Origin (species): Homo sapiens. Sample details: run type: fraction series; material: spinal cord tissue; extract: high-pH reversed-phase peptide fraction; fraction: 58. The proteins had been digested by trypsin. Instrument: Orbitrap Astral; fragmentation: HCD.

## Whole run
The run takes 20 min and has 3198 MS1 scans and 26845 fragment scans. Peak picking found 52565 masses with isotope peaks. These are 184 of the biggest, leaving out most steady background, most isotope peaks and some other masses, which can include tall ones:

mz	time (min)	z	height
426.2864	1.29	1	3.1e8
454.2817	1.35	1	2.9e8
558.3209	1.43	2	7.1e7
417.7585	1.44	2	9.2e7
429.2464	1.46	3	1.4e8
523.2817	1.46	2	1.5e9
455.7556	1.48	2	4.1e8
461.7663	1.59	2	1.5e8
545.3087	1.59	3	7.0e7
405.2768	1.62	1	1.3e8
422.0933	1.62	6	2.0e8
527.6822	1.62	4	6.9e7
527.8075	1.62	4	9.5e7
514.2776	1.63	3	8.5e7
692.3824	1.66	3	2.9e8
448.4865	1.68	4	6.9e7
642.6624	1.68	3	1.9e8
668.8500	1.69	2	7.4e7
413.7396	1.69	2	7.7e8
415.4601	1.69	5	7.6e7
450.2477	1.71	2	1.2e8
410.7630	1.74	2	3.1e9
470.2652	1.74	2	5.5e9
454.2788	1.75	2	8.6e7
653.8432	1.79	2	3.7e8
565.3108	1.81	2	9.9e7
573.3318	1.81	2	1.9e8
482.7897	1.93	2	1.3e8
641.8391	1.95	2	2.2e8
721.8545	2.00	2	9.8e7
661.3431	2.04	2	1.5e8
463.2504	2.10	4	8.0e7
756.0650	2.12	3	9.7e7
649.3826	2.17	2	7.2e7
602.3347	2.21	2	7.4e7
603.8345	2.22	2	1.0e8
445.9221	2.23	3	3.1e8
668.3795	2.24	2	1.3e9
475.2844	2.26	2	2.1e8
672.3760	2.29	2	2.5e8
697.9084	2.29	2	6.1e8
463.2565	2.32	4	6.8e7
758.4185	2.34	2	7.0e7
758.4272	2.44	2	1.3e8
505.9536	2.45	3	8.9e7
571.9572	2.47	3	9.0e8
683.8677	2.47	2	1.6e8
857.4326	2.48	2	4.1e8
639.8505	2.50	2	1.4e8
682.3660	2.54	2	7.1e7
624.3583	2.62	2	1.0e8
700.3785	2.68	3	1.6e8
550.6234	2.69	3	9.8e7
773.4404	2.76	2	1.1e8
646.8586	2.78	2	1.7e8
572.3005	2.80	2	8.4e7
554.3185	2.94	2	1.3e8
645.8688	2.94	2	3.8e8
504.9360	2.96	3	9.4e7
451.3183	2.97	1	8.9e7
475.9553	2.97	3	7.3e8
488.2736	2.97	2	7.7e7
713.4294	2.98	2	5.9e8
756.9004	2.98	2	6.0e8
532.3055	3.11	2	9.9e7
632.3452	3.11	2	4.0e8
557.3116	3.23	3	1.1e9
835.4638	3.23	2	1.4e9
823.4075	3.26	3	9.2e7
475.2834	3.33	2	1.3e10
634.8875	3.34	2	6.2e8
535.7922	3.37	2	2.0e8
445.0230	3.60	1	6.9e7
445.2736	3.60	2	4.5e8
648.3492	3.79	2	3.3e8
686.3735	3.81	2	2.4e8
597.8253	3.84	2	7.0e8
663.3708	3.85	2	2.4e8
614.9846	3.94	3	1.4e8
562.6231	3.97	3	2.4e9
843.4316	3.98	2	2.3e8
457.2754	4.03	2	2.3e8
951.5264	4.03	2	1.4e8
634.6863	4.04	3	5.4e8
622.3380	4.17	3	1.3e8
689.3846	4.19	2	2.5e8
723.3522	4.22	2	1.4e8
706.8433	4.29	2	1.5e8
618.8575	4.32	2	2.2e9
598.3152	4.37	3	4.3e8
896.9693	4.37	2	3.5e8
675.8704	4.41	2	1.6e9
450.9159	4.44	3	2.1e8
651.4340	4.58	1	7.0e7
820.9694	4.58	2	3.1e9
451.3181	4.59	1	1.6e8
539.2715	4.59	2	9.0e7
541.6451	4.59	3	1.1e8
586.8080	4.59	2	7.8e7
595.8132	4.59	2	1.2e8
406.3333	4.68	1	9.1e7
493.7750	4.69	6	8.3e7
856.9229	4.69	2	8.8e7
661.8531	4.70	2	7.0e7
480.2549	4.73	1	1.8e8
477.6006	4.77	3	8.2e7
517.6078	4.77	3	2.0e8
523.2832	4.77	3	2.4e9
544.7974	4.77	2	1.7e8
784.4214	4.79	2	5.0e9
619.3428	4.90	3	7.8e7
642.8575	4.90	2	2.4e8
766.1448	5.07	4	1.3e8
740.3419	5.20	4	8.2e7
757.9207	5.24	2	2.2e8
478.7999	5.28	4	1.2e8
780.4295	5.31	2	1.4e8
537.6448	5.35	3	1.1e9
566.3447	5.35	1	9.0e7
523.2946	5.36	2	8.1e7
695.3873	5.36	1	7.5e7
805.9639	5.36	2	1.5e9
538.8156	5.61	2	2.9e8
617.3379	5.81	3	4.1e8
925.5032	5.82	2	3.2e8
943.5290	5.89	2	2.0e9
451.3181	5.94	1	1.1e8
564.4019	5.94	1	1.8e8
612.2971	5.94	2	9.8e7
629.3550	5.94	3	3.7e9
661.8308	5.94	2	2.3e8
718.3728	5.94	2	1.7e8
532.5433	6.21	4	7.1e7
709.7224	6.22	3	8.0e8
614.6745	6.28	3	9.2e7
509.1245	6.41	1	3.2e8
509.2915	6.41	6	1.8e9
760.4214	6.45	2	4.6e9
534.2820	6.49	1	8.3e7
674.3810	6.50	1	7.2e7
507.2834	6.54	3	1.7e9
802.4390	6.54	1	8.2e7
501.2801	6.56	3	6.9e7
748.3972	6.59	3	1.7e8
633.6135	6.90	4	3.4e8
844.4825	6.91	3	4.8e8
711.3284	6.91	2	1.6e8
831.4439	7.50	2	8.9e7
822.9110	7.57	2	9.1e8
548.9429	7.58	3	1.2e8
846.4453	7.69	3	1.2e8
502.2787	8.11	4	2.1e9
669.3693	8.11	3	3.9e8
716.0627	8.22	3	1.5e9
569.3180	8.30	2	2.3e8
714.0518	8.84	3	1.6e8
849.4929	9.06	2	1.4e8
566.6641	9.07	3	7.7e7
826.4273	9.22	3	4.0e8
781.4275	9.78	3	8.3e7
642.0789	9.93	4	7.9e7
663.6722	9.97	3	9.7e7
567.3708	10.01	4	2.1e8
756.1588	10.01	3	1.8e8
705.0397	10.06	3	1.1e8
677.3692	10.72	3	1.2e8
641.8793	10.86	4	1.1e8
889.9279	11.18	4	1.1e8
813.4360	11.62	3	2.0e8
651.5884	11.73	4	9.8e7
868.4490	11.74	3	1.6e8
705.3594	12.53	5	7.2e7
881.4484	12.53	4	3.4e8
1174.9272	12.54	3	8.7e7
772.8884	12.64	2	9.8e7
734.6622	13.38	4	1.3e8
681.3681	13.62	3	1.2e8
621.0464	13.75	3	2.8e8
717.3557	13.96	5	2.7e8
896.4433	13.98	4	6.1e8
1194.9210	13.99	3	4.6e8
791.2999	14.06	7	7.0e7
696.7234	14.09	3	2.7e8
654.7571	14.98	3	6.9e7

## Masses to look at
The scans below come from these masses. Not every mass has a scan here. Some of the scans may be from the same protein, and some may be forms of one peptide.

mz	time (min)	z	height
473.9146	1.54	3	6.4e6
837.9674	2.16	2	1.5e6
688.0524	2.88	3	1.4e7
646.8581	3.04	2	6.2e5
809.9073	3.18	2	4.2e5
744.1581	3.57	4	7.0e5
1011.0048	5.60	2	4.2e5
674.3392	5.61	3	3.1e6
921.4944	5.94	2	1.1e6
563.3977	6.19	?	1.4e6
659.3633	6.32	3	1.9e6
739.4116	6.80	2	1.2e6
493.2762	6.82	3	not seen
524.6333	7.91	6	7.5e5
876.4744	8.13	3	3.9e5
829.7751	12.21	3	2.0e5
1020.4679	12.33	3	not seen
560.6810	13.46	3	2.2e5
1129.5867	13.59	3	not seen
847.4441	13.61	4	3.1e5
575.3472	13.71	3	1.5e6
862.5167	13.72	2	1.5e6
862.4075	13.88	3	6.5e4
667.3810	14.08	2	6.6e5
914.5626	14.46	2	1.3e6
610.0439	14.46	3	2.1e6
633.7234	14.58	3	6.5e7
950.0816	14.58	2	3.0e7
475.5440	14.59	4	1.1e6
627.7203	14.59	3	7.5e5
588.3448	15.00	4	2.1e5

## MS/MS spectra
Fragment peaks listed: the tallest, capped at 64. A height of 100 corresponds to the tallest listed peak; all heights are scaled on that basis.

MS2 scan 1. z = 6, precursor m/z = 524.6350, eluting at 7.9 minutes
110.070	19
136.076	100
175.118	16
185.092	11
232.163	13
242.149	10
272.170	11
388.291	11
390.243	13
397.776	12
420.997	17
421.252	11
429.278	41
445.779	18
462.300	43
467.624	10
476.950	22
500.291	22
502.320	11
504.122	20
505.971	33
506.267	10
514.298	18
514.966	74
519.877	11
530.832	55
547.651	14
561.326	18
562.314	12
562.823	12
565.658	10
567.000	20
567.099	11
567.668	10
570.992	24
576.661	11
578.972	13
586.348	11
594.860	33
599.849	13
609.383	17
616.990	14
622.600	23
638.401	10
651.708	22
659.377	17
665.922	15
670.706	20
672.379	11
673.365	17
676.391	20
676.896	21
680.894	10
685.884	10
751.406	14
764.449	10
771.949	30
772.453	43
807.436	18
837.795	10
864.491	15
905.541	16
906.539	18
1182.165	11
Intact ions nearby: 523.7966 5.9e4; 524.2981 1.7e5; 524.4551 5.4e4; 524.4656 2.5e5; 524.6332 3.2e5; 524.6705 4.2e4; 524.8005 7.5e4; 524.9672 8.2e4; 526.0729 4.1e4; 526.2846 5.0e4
What it could be:
  [+304.2071]-WK[+304.2071]PPM[+15.9949]IDNPSYQGIWK[+304.2071]PR as its M+1 isotope (0.30)
  [+304.2071]-WK[+304.2071]P[+15.9949]PMIDNPSYQGIWK[+304.2071]PR as its M+1 isotope (0.10)
  [+304.2071]-WK[+304.2071]PP[+15.9949]MIDNPSYQGIWK[+304.2071]PR as its M+1 isotope (0.10)
  [+304.2071]-WK[+304.2071]PPMIDNP[+15.9949]SYQGIWK[+304.2071]PR as its M+1 isotope (0.10)
Identified fragments under the best match:
175.118 y1
272.170 y2
445.779 y4++
502.320 y5++
530.832 y6++
594.860 y7++
676.391 y8++
462.300 b2++
586.348 y7-NH3++
680.894 b6-NH3++
136.076 Y immonium
676.896 y8++ 13C

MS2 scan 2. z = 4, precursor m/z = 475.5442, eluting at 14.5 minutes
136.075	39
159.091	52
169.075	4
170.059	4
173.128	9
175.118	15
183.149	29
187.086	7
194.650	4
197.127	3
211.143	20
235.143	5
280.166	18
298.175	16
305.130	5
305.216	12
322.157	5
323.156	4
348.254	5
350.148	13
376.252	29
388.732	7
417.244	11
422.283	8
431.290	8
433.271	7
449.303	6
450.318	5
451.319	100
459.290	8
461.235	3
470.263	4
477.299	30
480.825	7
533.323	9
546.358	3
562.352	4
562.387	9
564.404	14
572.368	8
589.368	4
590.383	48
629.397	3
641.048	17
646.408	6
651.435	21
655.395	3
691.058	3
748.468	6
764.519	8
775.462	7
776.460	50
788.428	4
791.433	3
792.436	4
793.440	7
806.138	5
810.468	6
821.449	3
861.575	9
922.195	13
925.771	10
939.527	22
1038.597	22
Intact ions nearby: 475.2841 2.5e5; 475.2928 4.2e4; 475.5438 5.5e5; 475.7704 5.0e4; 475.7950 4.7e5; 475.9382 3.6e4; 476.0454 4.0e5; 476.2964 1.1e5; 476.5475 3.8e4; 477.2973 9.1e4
What it could be:
  [+304.2071]-ATLWYVPLSLK[+304.2071] (0.99)
Identified fragments:
451.319 y1
564.404 y2
651.435 y3
764.519 y4
861.575 y5
431.290 y5++
480.825 y6++
562.352 y7++
655.395 y8++
376.252 b1
477.299 b2
590.383 b3
776.460 b4
939.527 b5
1038.597 b6
422.283 y5-H2O++
459.290 b2-H2O
572.368 b3-H2O
348.254 a1
449.303 a2
562.387 a3
748.468 a4
183.149 int(PL-CO)
197.127 int(VP)
211.143 int(PL)
280.166 int(PLS-H2O)
298.175 int(PLS)
322.157 int(WY-CO)
350.148 int(WY)
136.075 Y immonium
159.091 W immonium
305.216 whole tag

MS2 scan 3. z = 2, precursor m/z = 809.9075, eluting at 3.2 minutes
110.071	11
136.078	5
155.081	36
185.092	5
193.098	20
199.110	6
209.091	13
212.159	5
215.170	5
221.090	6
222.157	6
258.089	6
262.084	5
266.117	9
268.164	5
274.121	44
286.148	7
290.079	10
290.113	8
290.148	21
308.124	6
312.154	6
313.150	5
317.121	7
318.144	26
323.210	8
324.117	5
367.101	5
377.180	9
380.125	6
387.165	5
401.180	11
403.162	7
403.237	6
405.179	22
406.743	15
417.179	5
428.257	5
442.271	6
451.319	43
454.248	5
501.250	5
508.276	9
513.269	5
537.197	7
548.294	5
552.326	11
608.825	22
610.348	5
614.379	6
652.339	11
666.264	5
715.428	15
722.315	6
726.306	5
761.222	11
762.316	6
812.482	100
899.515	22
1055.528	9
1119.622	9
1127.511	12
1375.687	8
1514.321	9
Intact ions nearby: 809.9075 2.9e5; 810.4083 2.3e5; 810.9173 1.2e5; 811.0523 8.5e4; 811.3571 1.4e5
What it could be:
  IC[+57.0215]EPGYSPTYK[+304.2071] (0.99)
Identified fragments:
451.319 y1
614.379 y2
715.428 y3
812.482 y4
899.515 y5
608.825 y8++
274.121 b2
403.162 b3
290.113 int(GYS-H2O)
308.124 int(GYS)
318.144 int(PGY)
405.179 int(PGYS)
136.078 Y immonium

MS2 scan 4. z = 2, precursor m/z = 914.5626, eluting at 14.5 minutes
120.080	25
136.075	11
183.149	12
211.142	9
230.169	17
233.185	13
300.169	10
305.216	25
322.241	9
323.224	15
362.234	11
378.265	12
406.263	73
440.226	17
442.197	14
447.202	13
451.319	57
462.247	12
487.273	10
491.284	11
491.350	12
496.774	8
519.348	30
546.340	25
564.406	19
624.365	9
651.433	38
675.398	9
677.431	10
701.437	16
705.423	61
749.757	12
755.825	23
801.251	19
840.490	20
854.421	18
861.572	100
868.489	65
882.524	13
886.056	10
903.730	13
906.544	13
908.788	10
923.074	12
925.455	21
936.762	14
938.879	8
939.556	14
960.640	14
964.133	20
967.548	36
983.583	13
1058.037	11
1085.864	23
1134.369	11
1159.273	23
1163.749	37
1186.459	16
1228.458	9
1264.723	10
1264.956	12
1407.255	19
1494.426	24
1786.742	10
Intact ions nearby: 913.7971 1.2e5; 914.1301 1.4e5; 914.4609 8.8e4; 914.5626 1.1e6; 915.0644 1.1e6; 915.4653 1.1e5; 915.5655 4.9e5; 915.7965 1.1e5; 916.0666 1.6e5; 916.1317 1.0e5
Compared with scan 2, the neutral mass is about 71.04 Da lighter. The peaks in common include that scan's y1, y2, y3 and y5. Moved by the same mass: scan 2's b2 to 406.263 (b1 here), b3 to 519.348 (b2 here), b4 to 705.423 (b3 here), b5 to 868.489 (b4 here), b6 to 967.548 (b5 here).
What it could be:
  [+304.2071]-TLWYVPLSLK[+304.2071] (0.99)
Identified fragments:
451.319 y1
564.406 y2
651.433 y3
861.572 y5
960.640 y6
406.263 b1
519.348 b2
705.423 b3
868.489 b4
967.548 b5
1264.723 b8
378.265 a1
491.350 a2
677.431 a3
840.490 a4
939.556 a5
183.149 int(PL-CO)
211.142 int(PL)
300.169 int(LW)
136.075 Y immonium
305.216 whole tag

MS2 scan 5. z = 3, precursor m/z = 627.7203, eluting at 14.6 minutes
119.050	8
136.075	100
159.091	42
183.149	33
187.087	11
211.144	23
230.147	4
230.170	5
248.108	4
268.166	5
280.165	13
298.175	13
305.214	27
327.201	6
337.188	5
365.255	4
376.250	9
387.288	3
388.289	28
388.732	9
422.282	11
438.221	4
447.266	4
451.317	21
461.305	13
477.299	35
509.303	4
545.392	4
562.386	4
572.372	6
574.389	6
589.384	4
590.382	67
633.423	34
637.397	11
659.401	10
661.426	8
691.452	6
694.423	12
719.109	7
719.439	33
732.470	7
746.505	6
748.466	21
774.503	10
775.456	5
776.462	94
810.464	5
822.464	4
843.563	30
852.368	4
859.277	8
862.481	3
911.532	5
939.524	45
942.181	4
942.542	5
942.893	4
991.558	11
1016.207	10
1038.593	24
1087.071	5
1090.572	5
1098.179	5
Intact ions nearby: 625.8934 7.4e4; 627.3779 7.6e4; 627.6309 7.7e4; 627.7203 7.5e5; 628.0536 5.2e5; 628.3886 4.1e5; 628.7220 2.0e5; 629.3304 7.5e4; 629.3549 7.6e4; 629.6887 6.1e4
Compared with scan 2, this peptide measures about 18.01 Da lighter. Shared peaks include scan 2's b1, b2, b3, b4, b5, b6 and y1. Shifted by that mass, divided by the ion's charge: that scan's y3 to 633.423, y4 to 746.505, y5 to 843.563, y5++ to 422.282.
What it could be:
  [+304.2071]-ATLWYVPLS[-18.0106]LK[+304.2071] (0.90)
Identified fragments:
451.317 y1
633.423 y3
746.505 y4
843.563 y5
422.282 y5++
376.250 b1
477.299 b2
590.382 b3
776.462 b4
939.524 b5
1038.593 b6
694.423 y9-NH3++
572.372 b3-H2O
562.386 a3
748.466 a4
911.532 a5
183.149 int(PL-CO)
211.144 int(PL)
280.165 int(PLS[-18.0106])
136.075 Y immonium
159.091 W immonium
305.214 whole tag

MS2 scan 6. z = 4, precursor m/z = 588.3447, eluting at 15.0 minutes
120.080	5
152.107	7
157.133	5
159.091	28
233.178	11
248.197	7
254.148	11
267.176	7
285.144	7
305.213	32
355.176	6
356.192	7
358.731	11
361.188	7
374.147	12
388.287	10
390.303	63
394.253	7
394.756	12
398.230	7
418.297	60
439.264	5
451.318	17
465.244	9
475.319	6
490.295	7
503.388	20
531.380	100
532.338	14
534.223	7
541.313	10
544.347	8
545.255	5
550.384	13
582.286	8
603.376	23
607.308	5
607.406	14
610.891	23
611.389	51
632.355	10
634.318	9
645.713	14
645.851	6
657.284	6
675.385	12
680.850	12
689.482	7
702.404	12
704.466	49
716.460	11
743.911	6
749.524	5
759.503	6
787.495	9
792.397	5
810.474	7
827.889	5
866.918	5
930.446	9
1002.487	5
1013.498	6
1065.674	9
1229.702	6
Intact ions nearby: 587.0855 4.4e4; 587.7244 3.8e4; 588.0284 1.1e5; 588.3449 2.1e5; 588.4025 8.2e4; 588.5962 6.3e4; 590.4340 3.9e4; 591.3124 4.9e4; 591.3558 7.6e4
What it could be:
  [+304.2071]-LNALAISVMNQWPGVK[+304.2071] as its M+1 isotope (0.99)
Identified fragments:
451.318 y1
550.384 y2
607.406 y3
704.466 y4
418.297 b1
532.338 b2
603.376 b3
716.460 b4
787.495 b5
390.303 a1
759.503 a5
254.148 int(PGV)
374.147 int(MNQ)
159.091 W immonium
305.213 whole tag

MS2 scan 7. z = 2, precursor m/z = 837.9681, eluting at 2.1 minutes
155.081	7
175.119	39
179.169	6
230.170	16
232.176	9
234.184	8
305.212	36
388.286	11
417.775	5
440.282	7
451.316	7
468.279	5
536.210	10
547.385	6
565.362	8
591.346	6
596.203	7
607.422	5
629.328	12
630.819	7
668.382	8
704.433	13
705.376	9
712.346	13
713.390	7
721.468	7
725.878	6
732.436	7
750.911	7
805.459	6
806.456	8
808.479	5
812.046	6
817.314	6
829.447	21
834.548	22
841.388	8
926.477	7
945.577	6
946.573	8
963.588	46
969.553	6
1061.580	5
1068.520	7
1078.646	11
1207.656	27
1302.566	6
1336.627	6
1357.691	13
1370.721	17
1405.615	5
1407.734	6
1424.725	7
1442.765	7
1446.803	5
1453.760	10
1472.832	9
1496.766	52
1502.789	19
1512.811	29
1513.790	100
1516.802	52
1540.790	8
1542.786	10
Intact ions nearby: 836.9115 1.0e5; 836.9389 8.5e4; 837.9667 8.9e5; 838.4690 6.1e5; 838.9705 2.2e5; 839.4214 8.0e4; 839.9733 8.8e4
What it could be:
  [+304.2071]-YEDEINK[+304.2071]R (0.99)
Identified fragments:
175.119 y1
607.422 y2
721.468 y3
834.548 y4
417.775 y4++
963.588 y5
1207.656 y7
468.279 b1
712.346 b3
841.388 b4
1068.520 b6
750.911 b7++
704.433 y3-NH3
945.577 y5-H2O
946.573 y5-NH3
1061.580 y6-NH3
440.282 a1
829.447 p-NH3++
305.212 whole tag

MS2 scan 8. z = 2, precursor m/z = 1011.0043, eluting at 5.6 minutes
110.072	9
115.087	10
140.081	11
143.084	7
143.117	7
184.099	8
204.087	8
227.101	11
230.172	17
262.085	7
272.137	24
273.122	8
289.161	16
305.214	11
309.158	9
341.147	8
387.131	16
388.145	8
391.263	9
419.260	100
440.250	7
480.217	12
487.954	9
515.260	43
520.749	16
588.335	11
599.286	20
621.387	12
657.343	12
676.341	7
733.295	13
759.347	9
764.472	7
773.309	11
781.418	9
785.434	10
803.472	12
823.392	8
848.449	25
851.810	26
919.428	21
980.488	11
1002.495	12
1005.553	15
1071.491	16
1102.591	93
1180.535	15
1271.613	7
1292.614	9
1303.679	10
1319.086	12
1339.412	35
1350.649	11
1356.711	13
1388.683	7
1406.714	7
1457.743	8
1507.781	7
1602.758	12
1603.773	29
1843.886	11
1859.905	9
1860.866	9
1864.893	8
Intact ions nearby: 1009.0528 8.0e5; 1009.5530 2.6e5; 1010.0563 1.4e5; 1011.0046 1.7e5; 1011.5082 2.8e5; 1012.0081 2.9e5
What it could be:
  [+304.2071]-NPC[+57.0215]QDPYILTPENR (0.99)
Identified fragments:
289.161 y2
515.260 y4
1005.553 y8
1102.591 y9
1602.758 y13
419.260 b1
676.341 b3
919.428 b5
1292.614 b8
272.137 y2-NH3
599.286 y5-NH3
1388.683 b9-NH3
391.263 a1
1002.495 p-NH3++
227.101 int(PE)
341.147 int(QDP)
305.214 whole tag

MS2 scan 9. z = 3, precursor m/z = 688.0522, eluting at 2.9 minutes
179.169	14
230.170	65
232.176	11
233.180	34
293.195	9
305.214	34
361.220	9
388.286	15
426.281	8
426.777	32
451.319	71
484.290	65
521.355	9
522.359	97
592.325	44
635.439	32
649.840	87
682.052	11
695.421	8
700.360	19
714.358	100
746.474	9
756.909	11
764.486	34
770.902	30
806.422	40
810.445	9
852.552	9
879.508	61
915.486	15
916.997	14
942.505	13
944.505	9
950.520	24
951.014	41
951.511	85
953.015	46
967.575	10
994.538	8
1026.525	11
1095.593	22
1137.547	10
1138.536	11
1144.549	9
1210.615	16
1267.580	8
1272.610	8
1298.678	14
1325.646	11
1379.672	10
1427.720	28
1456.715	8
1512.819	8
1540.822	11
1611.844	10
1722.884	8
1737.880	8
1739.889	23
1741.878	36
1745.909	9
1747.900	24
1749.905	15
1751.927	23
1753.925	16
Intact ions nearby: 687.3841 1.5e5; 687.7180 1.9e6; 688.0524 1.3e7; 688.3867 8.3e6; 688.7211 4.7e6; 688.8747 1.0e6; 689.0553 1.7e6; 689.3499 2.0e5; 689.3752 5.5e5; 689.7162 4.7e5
What it could be:
  [+304.2071]-K[+304.2071]DDTDDEIAK[+304.2071] (0.99)
Identified fragments:
451.319 y1
522.359 y2
635.439 y3
764.486 y4
879.508 y5
994.538 y6
1095.593 y7
1210.615 y8
1325.646 y9
852.552 b2
426.777 b2++
967.575 b3
484.290 b3++
592.325 b5++
1298.678 b6
649.840 b6++
1427.720 b7
714.358 b7++
1540.822 b8
770.902 b8++
1611.844 b9
806.422 b9++
746.474 y4-H2O
682.052 p-H2O+++
305.214 whole tag

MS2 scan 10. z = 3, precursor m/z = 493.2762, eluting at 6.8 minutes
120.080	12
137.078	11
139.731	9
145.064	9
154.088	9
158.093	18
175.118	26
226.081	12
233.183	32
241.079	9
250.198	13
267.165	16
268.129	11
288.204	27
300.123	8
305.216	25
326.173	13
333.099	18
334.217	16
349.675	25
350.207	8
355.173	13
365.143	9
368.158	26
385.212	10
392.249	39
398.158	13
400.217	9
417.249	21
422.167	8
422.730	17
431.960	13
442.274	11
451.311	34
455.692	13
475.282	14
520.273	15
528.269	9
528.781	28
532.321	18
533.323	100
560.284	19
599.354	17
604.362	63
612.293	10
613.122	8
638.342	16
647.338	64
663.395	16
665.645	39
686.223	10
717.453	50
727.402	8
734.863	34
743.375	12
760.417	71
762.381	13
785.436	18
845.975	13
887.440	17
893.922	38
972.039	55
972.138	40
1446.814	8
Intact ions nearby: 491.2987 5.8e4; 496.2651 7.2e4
What it could be:
  [+304.2071]-IDALNTEELR (0.99)
Identified fragments:
175.118 y1
288.204 y2
417.249 y3
647.338 y5
533.323 b2
604.362 b3
717.453 b4
158.093 y1-NH3
400.217 y3-NH3
528.269 y4-H2O
743.375 y6-H2O
305.216 whole tag

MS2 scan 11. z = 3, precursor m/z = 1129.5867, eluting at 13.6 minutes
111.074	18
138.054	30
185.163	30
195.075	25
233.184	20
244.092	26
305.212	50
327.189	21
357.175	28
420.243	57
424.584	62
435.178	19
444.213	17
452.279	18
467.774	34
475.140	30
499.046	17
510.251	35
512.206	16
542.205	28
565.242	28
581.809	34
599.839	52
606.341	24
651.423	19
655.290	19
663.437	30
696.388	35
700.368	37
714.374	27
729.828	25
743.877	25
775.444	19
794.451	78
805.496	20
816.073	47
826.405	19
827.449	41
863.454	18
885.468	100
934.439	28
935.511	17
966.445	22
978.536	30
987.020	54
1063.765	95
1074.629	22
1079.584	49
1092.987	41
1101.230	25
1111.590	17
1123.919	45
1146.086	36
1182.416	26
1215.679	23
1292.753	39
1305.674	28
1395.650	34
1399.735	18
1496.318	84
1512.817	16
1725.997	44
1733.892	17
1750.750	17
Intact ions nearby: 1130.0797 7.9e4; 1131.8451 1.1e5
What it could be:
  [+304.2071]-IHHLEYTDGGILDPDDVLADVVEDK[+304.2071] (0.90)
Identified fragments:
794.451 y4
1079.584 y7
1733.892 y13
805.496 b4
467.774 b5++
599.839 b7++
714.374 b10++
827.449 b12++
1123.919 p-NH3+++
305.212 whole tag

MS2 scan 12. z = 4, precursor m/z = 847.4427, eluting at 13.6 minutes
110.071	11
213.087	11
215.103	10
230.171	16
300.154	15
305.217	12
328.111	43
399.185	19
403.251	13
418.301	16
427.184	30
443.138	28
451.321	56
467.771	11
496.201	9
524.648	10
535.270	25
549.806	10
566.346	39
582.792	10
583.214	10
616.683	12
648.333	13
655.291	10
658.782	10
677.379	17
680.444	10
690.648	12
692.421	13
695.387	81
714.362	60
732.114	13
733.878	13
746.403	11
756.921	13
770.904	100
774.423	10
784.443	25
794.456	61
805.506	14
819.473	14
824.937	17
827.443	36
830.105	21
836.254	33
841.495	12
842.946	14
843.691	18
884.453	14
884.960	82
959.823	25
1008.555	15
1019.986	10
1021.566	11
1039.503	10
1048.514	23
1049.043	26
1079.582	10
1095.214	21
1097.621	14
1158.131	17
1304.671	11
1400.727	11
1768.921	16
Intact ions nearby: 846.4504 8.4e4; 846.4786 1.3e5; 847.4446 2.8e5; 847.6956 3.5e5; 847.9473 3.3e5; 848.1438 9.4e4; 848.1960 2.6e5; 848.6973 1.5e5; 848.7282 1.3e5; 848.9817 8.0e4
The same neutral mass as scan 11, in a different charge state and at about the same time. Recurring here: that scan's b4, b5++, b10++, b12++, y4 and y7.
What it could be:
  [+304.2071]-IHHLEYTDGGILDPDDVLADVVEDK[+304.2071] (0.99)
Identified fragments:
451.321 y1
566.346 y2
695.387 y3
794.456 y4
1008.555 y6
1079.582 y7
418.301 b1
692.421 b3
805.506 b4
403.251 b4++
467.771 b5++
1097.621 b6
714.362 b10++
770.904 b11++
827.443 b12++
1768.921 b13
884.960 b13++
1048.514 b16++
677.379 y3-H2O
648.333 b8-H2O++
1039.503 b16-H2O++
842.946 p-H2O++++
213.087 int(DP)
215.103 int(DV)
300.154 int(LAD)
328.111 int(DPD)
427.184 int(PDDV)
443.138 int(DPDD)
110.071 H immonium

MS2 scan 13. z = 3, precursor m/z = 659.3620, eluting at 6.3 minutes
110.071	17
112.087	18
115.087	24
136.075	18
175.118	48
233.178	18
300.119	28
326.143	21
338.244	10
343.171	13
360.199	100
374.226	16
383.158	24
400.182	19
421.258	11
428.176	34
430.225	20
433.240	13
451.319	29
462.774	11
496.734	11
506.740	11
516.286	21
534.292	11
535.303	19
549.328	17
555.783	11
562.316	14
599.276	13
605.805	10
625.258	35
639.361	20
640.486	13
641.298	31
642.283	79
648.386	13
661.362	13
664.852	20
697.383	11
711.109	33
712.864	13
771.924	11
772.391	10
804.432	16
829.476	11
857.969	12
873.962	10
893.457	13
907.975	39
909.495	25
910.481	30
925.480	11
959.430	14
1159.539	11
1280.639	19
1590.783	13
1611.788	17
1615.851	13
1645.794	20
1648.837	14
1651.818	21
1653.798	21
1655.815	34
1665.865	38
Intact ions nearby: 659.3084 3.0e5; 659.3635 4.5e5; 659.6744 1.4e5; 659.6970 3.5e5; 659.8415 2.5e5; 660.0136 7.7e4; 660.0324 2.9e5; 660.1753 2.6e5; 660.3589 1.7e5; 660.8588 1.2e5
What it could be: no reliable match

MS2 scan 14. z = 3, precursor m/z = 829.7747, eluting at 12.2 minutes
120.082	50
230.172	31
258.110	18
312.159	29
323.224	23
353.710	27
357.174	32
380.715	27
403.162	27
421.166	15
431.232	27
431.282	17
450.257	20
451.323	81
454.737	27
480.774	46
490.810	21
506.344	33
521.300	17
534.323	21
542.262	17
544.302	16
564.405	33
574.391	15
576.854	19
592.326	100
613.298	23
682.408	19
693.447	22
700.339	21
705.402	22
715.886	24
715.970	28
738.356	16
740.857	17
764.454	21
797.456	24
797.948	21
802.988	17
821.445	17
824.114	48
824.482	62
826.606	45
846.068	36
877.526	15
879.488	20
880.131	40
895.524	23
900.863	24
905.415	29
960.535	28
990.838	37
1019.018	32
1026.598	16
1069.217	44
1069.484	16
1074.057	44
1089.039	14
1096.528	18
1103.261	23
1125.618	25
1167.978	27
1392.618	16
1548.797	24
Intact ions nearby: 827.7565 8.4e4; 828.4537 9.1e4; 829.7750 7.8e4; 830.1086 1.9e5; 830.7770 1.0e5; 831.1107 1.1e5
What it could be:
  [+304.2071]-SEALSSVLDQEEAMEIK[+304.2071] (0.99)
Identified fragments:
451.323 y1
564.405 y2
693.447 y3
824.482 y4
895.524 y5
592.326 b3
705.402 b4
879.488 b6
877.526 y5-H2O
960.535 b7-H2O
824.114 p-NH3+++
357.174 int(LDQ)

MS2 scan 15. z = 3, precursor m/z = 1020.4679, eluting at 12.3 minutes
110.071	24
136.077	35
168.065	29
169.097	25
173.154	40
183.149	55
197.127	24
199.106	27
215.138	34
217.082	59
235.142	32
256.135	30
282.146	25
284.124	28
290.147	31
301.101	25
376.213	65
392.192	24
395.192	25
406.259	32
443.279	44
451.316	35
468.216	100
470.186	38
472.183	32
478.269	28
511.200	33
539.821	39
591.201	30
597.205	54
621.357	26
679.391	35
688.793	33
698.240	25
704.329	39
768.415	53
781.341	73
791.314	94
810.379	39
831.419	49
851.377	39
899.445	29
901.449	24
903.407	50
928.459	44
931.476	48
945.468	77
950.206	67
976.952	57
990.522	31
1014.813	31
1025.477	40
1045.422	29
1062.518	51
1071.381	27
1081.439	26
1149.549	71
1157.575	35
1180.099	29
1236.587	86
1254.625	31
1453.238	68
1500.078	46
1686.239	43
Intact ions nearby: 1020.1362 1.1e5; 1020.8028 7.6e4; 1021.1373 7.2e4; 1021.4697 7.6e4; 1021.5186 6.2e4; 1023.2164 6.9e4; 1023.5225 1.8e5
What it could be:
  [+304.2071]-TQSFYMSSPGPSEYC[+57.0215]PSERTISEI as its M+2 isotope (0.80)
Identified fragments:
406.259 b1
768.415 b4
931.476 b5
1062.518 b6
1149.549 b7
1236.587 b8
136.077 Y immonium

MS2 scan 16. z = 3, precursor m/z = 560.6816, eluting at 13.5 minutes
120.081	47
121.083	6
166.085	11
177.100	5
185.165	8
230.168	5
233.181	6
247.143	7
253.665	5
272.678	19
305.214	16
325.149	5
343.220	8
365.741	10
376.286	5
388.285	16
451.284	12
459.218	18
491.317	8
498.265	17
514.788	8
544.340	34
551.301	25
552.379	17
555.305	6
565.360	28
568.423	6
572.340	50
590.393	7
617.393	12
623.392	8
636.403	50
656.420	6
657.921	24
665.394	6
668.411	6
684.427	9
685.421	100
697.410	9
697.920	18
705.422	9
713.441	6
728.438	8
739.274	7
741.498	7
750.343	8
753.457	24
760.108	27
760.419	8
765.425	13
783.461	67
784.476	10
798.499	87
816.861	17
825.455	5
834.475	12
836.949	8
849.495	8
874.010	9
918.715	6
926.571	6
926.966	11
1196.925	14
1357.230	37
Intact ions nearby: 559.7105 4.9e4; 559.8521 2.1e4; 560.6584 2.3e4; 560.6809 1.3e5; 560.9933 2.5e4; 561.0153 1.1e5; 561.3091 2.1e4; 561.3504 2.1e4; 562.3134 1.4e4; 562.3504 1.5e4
What it could be:
  [+304.2071]-D[-18.0106]AVLLVFANK[+304.2071] (0.85)
Identified fragments:
565.360 y2
636.403 y3
783.461 y4
572.340 b3
685.421 b4
798.499 b5
544.340 a3
247.143 int(VF)
120.081 F immonium
305.214 whole tag
121.083 F immonium 13C

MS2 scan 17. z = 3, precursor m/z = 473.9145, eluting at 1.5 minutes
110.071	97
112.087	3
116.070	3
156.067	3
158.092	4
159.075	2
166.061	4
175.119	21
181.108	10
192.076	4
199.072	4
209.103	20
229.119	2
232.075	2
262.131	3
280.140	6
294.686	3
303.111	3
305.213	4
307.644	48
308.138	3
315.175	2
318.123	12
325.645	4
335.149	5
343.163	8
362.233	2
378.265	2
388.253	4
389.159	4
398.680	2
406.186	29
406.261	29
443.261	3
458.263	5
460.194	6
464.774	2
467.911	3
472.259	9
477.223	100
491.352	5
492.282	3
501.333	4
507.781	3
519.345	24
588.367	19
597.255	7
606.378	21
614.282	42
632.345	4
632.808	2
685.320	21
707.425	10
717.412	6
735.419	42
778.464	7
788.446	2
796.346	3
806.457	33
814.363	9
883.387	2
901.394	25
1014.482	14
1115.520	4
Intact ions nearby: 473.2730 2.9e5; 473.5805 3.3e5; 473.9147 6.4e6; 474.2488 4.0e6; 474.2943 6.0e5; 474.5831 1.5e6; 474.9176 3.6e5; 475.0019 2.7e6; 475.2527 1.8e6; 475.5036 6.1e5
What it could be:
  [+304.2071]-TLSEAHAAC[+57.0215]R (0.99)
Identified fragments:
175.119 y1
335.149 y2
406.186 y3
477.223 y4
614.282 y5
307.644 y5++
685.320 y6
343.163 y6++
814.363 y7
901.394 y8
1014.482 y9
406.261 b1
519.345 b2
606.378 b3
735.419 b4
806.457 b5
472.259 b6++
507.781 b7++
158.092 y1-NH3
318.123 y2-NH3
389.159 y3-NH3
460.194 y4-NH3
597.255 y5-NH3
796.346 y7-H2O
398.680 y7-H2O++
883.387 y8-H2O
501.333 b2-H2O
588.367 b3-H2O
717.412 b4-H2O
788.446 b5-H2O
378.265 a1
491.352 a2
707.425 a4
778.464 a5
467.911 p-H2O+++
181.108 int(AH-CO)
209.103 int(AH)
232.075 int(AC[+57.0215])
280.140 int(AHA)
303.111 int(AAC[+57.0215])
110.071 H immonium
112.087 R-NH3 immonium
305.213 whole tag

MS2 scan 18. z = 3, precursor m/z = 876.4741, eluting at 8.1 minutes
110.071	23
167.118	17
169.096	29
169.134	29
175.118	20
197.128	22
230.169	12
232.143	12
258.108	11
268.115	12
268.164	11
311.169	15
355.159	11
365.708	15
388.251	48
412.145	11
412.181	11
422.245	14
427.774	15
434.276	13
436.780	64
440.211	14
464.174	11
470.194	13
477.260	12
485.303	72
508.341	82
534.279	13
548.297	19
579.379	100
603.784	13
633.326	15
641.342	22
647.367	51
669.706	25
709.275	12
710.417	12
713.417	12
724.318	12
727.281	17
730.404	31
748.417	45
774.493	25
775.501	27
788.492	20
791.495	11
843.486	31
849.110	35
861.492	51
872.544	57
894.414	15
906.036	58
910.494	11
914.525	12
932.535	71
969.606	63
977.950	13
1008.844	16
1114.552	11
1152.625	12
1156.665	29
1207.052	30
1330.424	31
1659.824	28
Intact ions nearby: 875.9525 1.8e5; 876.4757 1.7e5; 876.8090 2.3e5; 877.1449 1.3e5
What it could be:
  [+304.2071]-DGAVTLAPAADDAGEPPPVAGK[+304.2071] (0.99)
Identified fragments:
508.341 y2
579.379 y3
775.501 y5
388.251 y5++
872.544 y6
436.780 y6++
969.606 y7
485.303 y7++
477.260 b2
548.297 b3
647.367 b4
748.417 b5
861.492 b6
932.535 b7
730.404 b5-H2O
843.486 b6-H2O
914.525 b7-H2O
169.096 int(AP)
169.134 int(PV-CO)
197.128 int(PV)
258.108 int(AAD)
268.164 int(PVA)
311.169 int(APAA)
355.159 int(PAAD)

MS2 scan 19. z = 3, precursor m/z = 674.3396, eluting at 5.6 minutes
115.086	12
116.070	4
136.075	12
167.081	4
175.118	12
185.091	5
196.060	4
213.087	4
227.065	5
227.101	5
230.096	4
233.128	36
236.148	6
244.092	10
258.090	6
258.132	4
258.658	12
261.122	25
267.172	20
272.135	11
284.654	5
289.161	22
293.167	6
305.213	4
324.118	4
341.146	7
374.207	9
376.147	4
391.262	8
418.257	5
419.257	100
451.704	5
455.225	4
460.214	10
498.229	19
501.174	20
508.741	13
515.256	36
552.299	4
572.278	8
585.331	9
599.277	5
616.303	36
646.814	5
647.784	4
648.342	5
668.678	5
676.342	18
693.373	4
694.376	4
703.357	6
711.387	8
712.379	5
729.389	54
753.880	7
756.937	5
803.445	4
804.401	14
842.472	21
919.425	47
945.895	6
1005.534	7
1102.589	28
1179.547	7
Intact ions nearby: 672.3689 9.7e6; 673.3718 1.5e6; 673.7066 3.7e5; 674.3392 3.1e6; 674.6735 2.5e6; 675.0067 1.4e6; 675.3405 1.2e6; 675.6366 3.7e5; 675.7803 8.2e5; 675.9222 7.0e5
Same neutral mass as scan 8, in a different charge state and at about the same time. Shared peaks include that scan's b1, b3, b5, y2, y4, y8 and y9.
What it could be:
  [+304.2071]-NPC[+57.0215]QDPYILTPENR (0.99)
Identified fragments:
175.118 y1
289.161 y2
515.256 y4
258.132 y4++
616.303 y5
729.389 y6
842.472 y7
1005.534 y8
1102.589 y9
419.257 b1
676.342 b3
804.401 b4
919.425 b5
1179.547 b7
272.135 y2-NH3
498.229 y4-NH3
599.277 y5-NH3
391.262 a1
648.342 a3
185.091 int(DP-CO)
213.087 int(DP)
227.101 int(PE)
230.096 int(PC[+57.0215]-CO)
233.128 int(PY-CO)
244.092 int(QD)
258.090 int(PC[+57.0215])
261.122 int(PY)
341.146 int(QDP)
374.207 int(PYI)
376.147 int(DPY)
501.174 int(PC[+57.0215]QD)
136.075 Y immonium
305.213 whole tag

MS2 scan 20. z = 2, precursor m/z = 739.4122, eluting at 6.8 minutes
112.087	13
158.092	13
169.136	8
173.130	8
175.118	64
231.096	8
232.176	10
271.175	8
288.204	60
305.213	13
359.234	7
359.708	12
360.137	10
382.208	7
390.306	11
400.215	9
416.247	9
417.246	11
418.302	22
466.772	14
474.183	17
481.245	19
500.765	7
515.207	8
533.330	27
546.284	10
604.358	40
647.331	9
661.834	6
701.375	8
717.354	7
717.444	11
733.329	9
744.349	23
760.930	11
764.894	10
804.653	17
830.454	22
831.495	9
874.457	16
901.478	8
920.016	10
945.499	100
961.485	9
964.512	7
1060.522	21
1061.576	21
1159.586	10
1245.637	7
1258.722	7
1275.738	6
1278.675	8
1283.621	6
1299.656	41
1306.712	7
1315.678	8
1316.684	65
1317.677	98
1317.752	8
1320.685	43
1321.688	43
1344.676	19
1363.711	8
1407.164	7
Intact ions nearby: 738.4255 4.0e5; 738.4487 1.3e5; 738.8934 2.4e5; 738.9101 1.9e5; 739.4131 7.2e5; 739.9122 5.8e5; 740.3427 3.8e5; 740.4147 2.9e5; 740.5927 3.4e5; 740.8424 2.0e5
The same neutral mass as scan 10, in a different charge state and at about the same time. Shared peaks include scan 10's b2, b3, b4, y1, y2, y3 and y5.
What it could be:
  [+304.2071]-IDALNTEELR (0.99)
Identified fragments:
175.118 y1
288.204 y2
417.246 y3
546.284 y4
647.331 y5
874.457 y7
945.499 y8
1060.522 y9
418.302 b1
533.330 b2
604.358 b3
717.444 b4
831.495 b5
1061.576 b7
158.092 y1-NH3
271.175 y2-NH3
400.215 y3-NH3
744.349 y6-NH3
390.306 a1
231.096 int(TE)
360.137 int(TEE)
474.183 int(NTEE)
112.087 R-NH3 immonium
305.213 whole tag

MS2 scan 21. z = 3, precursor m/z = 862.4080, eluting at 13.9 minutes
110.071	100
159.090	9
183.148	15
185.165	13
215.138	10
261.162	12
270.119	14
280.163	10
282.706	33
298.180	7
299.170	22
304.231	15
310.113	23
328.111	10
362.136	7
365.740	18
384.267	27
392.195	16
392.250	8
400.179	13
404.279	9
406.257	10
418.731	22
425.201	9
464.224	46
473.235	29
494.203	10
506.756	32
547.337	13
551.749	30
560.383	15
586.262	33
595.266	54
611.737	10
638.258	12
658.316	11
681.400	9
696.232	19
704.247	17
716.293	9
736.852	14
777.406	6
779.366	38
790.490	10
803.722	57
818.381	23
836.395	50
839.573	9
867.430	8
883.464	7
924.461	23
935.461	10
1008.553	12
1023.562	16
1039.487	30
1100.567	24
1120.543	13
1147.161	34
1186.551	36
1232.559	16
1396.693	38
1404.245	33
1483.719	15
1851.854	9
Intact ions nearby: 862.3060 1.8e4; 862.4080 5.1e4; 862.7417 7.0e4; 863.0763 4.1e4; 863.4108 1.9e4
What it could be:
  [+304.2071]-ETEDGHESPLFDFIESC[+57.0215]LR (0.90)
Identified fragments:
924.461 y7
1039.487 y8
1186.551 y9
1396.693 y11
1483.719 y12
779.366 b4
836.395 b5
551.749 b7++
595.266 b8++
818.381 b5-H2O
586.262 b8-H2O++
406.257 a1
310.113 int(DGH)
473.235 int(PLFD)
110.071 H immonium

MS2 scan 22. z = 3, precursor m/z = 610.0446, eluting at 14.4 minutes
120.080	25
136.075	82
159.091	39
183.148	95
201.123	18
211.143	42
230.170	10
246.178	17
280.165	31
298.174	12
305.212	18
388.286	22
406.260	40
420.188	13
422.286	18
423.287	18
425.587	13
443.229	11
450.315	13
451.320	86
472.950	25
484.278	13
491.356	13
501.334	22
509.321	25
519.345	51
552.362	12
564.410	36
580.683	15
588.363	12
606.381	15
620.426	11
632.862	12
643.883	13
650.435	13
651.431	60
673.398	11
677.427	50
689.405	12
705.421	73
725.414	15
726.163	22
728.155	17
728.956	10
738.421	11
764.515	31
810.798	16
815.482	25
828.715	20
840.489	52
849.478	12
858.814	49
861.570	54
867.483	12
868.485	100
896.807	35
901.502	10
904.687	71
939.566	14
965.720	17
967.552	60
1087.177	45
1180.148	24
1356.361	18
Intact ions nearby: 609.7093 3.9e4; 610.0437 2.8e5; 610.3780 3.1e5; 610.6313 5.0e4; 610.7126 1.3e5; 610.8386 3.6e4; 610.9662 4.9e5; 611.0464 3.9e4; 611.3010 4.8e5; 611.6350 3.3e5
Same neutral mass as scan 4, in a different charge state and at about the same time. The peaks in common include scan 4's b1, b2, b3, b4, b5, y1, y3 and y5.
What it could be:
  [+304.2071]-TLWYVPLSLK[+304.2071] (0.99)
Identified fragments:
451.320 y1
651.431 y3
764.515 y4
861.570 y5
406.260 b1
519.345 b2
705.421 b3
868.485 b4
967.552 b5
422.286 y5-H2O++
501.334 b2-H2O
677.427 a3
840.489 a4
183.148 int(PL-CO)
201.123 int(LS)
211.143 int(PL)
280.165 int(PLS-H2O)
298.174 int(PLS)
136.075 Y immonium
159.091 W immonium
305.212 whole tag

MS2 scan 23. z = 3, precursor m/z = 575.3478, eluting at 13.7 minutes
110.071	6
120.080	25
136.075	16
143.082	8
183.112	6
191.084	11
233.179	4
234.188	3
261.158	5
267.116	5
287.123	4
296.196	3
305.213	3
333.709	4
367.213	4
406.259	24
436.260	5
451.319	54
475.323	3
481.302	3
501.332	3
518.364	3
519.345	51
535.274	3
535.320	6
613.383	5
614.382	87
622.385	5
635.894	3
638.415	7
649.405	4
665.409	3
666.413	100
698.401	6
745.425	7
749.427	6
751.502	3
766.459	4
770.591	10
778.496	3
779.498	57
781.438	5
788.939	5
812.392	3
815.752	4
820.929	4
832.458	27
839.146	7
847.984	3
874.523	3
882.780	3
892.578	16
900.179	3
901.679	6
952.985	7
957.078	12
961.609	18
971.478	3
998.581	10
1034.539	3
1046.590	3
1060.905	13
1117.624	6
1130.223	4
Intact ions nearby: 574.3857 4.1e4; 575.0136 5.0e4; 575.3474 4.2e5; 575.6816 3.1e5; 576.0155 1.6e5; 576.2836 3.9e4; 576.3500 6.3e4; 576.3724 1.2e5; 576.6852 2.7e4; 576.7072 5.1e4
What it could be:
  [+304.2071]-TIFIISMYK[+304.2071] (0.99)
Identified fragments:
451.319 y1
614.382 y2
745.425 y3
832.458 y4
406.259 b1
519.345 b2
666.413 b3
779.498 b4
892.578 b5
501.332 b2-H2O
961.609 b6-H2O
638.415 a3
751.502 a4
261.158 int(IF)
120.080 F immonium
136.075 Y immonium
305.213 whole tag

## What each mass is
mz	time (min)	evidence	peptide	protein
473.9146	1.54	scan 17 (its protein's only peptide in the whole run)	[+304.2071]-TLSEAHAAC[+57.0215]R	HAPLN2 (rests on one peptide)
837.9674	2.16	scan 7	[+304.2071]-YEDEINK[+304.2071]R	KRT1 (or a close relative), a contaminant
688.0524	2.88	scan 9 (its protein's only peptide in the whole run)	[+304.2071]-K[+304.2071]DDTDDEIAK[+304.2071]	CANX (rests on one peptide)
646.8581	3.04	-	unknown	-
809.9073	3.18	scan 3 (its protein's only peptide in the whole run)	IC[+57.0215]EPGYSPTYK[+304.2071]	CTSB (rests on one peptide)
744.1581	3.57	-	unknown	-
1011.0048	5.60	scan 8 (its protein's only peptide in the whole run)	[+304.2071]-NPC[+57.0215]QDPYILTPENR	EFEMP1 (rests on one peptide)
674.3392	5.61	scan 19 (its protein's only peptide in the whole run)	[+304.2071]-NPC[+57.0215]QDPYILTPENR	EFEMP1 (rests on one peptide)
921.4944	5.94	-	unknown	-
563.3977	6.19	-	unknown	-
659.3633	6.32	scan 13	unknown	-
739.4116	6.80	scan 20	[+304.2071]-IDALNTEELR	OXR1
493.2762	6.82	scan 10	[+304.2071]-IDALNTEELR	OXR1
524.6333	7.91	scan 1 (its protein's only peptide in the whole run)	[+304.2071]-WK[+304.2071]PPM[+15.9949]IDNPSYQGIWK[+304.2071]PR as its M+1 isotope (only a guess)	CANX, if the peptide is right (rests on one peptide)
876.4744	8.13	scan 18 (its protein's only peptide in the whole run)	[+304.2071]-DGAVTLAPAADDAGEPPPVAGK[+304.2071]	SPIRE1 (rests on one peptide)
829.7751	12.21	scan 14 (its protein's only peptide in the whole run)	[+304.2071]-SEALSSVLDQEEAMEIK[+304.2071]	TP53BP1 (rests on one peptide)
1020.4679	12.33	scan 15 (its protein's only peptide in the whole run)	[+304.2071]-TQSFYMSSPGPSEYC[+57.0215]PSERTISEI as its M+2 isotope (uncertain)	SPIRE1, if the peptide is right (rests on one peptide)
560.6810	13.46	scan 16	[+304.2071]-D[-18.0106]AVLLVFANK[+304.2071]	ARF1 (or a close relative)
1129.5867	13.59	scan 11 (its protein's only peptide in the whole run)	[+304.2071]-IHHLEYTDGGILDPDDVLADVVEDK[+304.2071]	PARD3B (rests on one peptide)
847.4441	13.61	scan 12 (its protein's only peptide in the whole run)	[+304.2071]-IHHLEYTDGGILDPDDVLADVVEDK[+304.2071]	PARD3B (rests on one peptide)
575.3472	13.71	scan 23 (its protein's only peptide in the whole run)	[+304.2071]-TIFIISMYK[+304.2071]	IL18 (rests on one peptide)
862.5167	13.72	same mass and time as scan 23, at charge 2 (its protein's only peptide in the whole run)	[+304.2071]-TIFIISMYK[+304.2071]	IL18 (rests on one peptide)
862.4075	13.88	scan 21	[+304.2071]-ETEDGHESPLFDFIESC[+57.0215]LR	COPG2
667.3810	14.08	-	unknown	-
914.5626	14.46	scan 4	[+304.2071]-TLWYVPLSLK[+304.2071]	ACOT7
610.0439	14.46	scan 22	[+304.2071]-TLWYVPLSLK[+304.2071]	ACOT7
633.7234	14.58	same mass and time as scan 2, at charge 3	[+304.2071]-ATLWYVPLSLK[+304.2071]	ACOT7
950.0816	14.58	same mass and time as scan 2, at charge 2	[+304.2071]-ATLWYVPLSLK[+304.2071]	ACOT7
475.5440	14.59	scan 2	[+304.2071]-ATLWYVPLSLK[+304.2071]	ACOT7
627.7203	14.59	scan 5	[+304.2071]-ATLWYVPLS[-18.0106]LK[+304.2071]	ACOT7
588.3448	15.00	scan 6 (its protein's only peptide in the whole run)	[+304.2071]-LNALAISVMNQWPGVK[+304.2071] as its M+1 isotope	SHH (rests on one peptide)

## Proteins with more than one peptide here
- Scans 2, 4, 5 and 22: 2 peptides of Cytosolic acyl coenzyme A thioester hydrolase (ACOT7, O00154). These scans cover residues 158-168 of its 380 residues.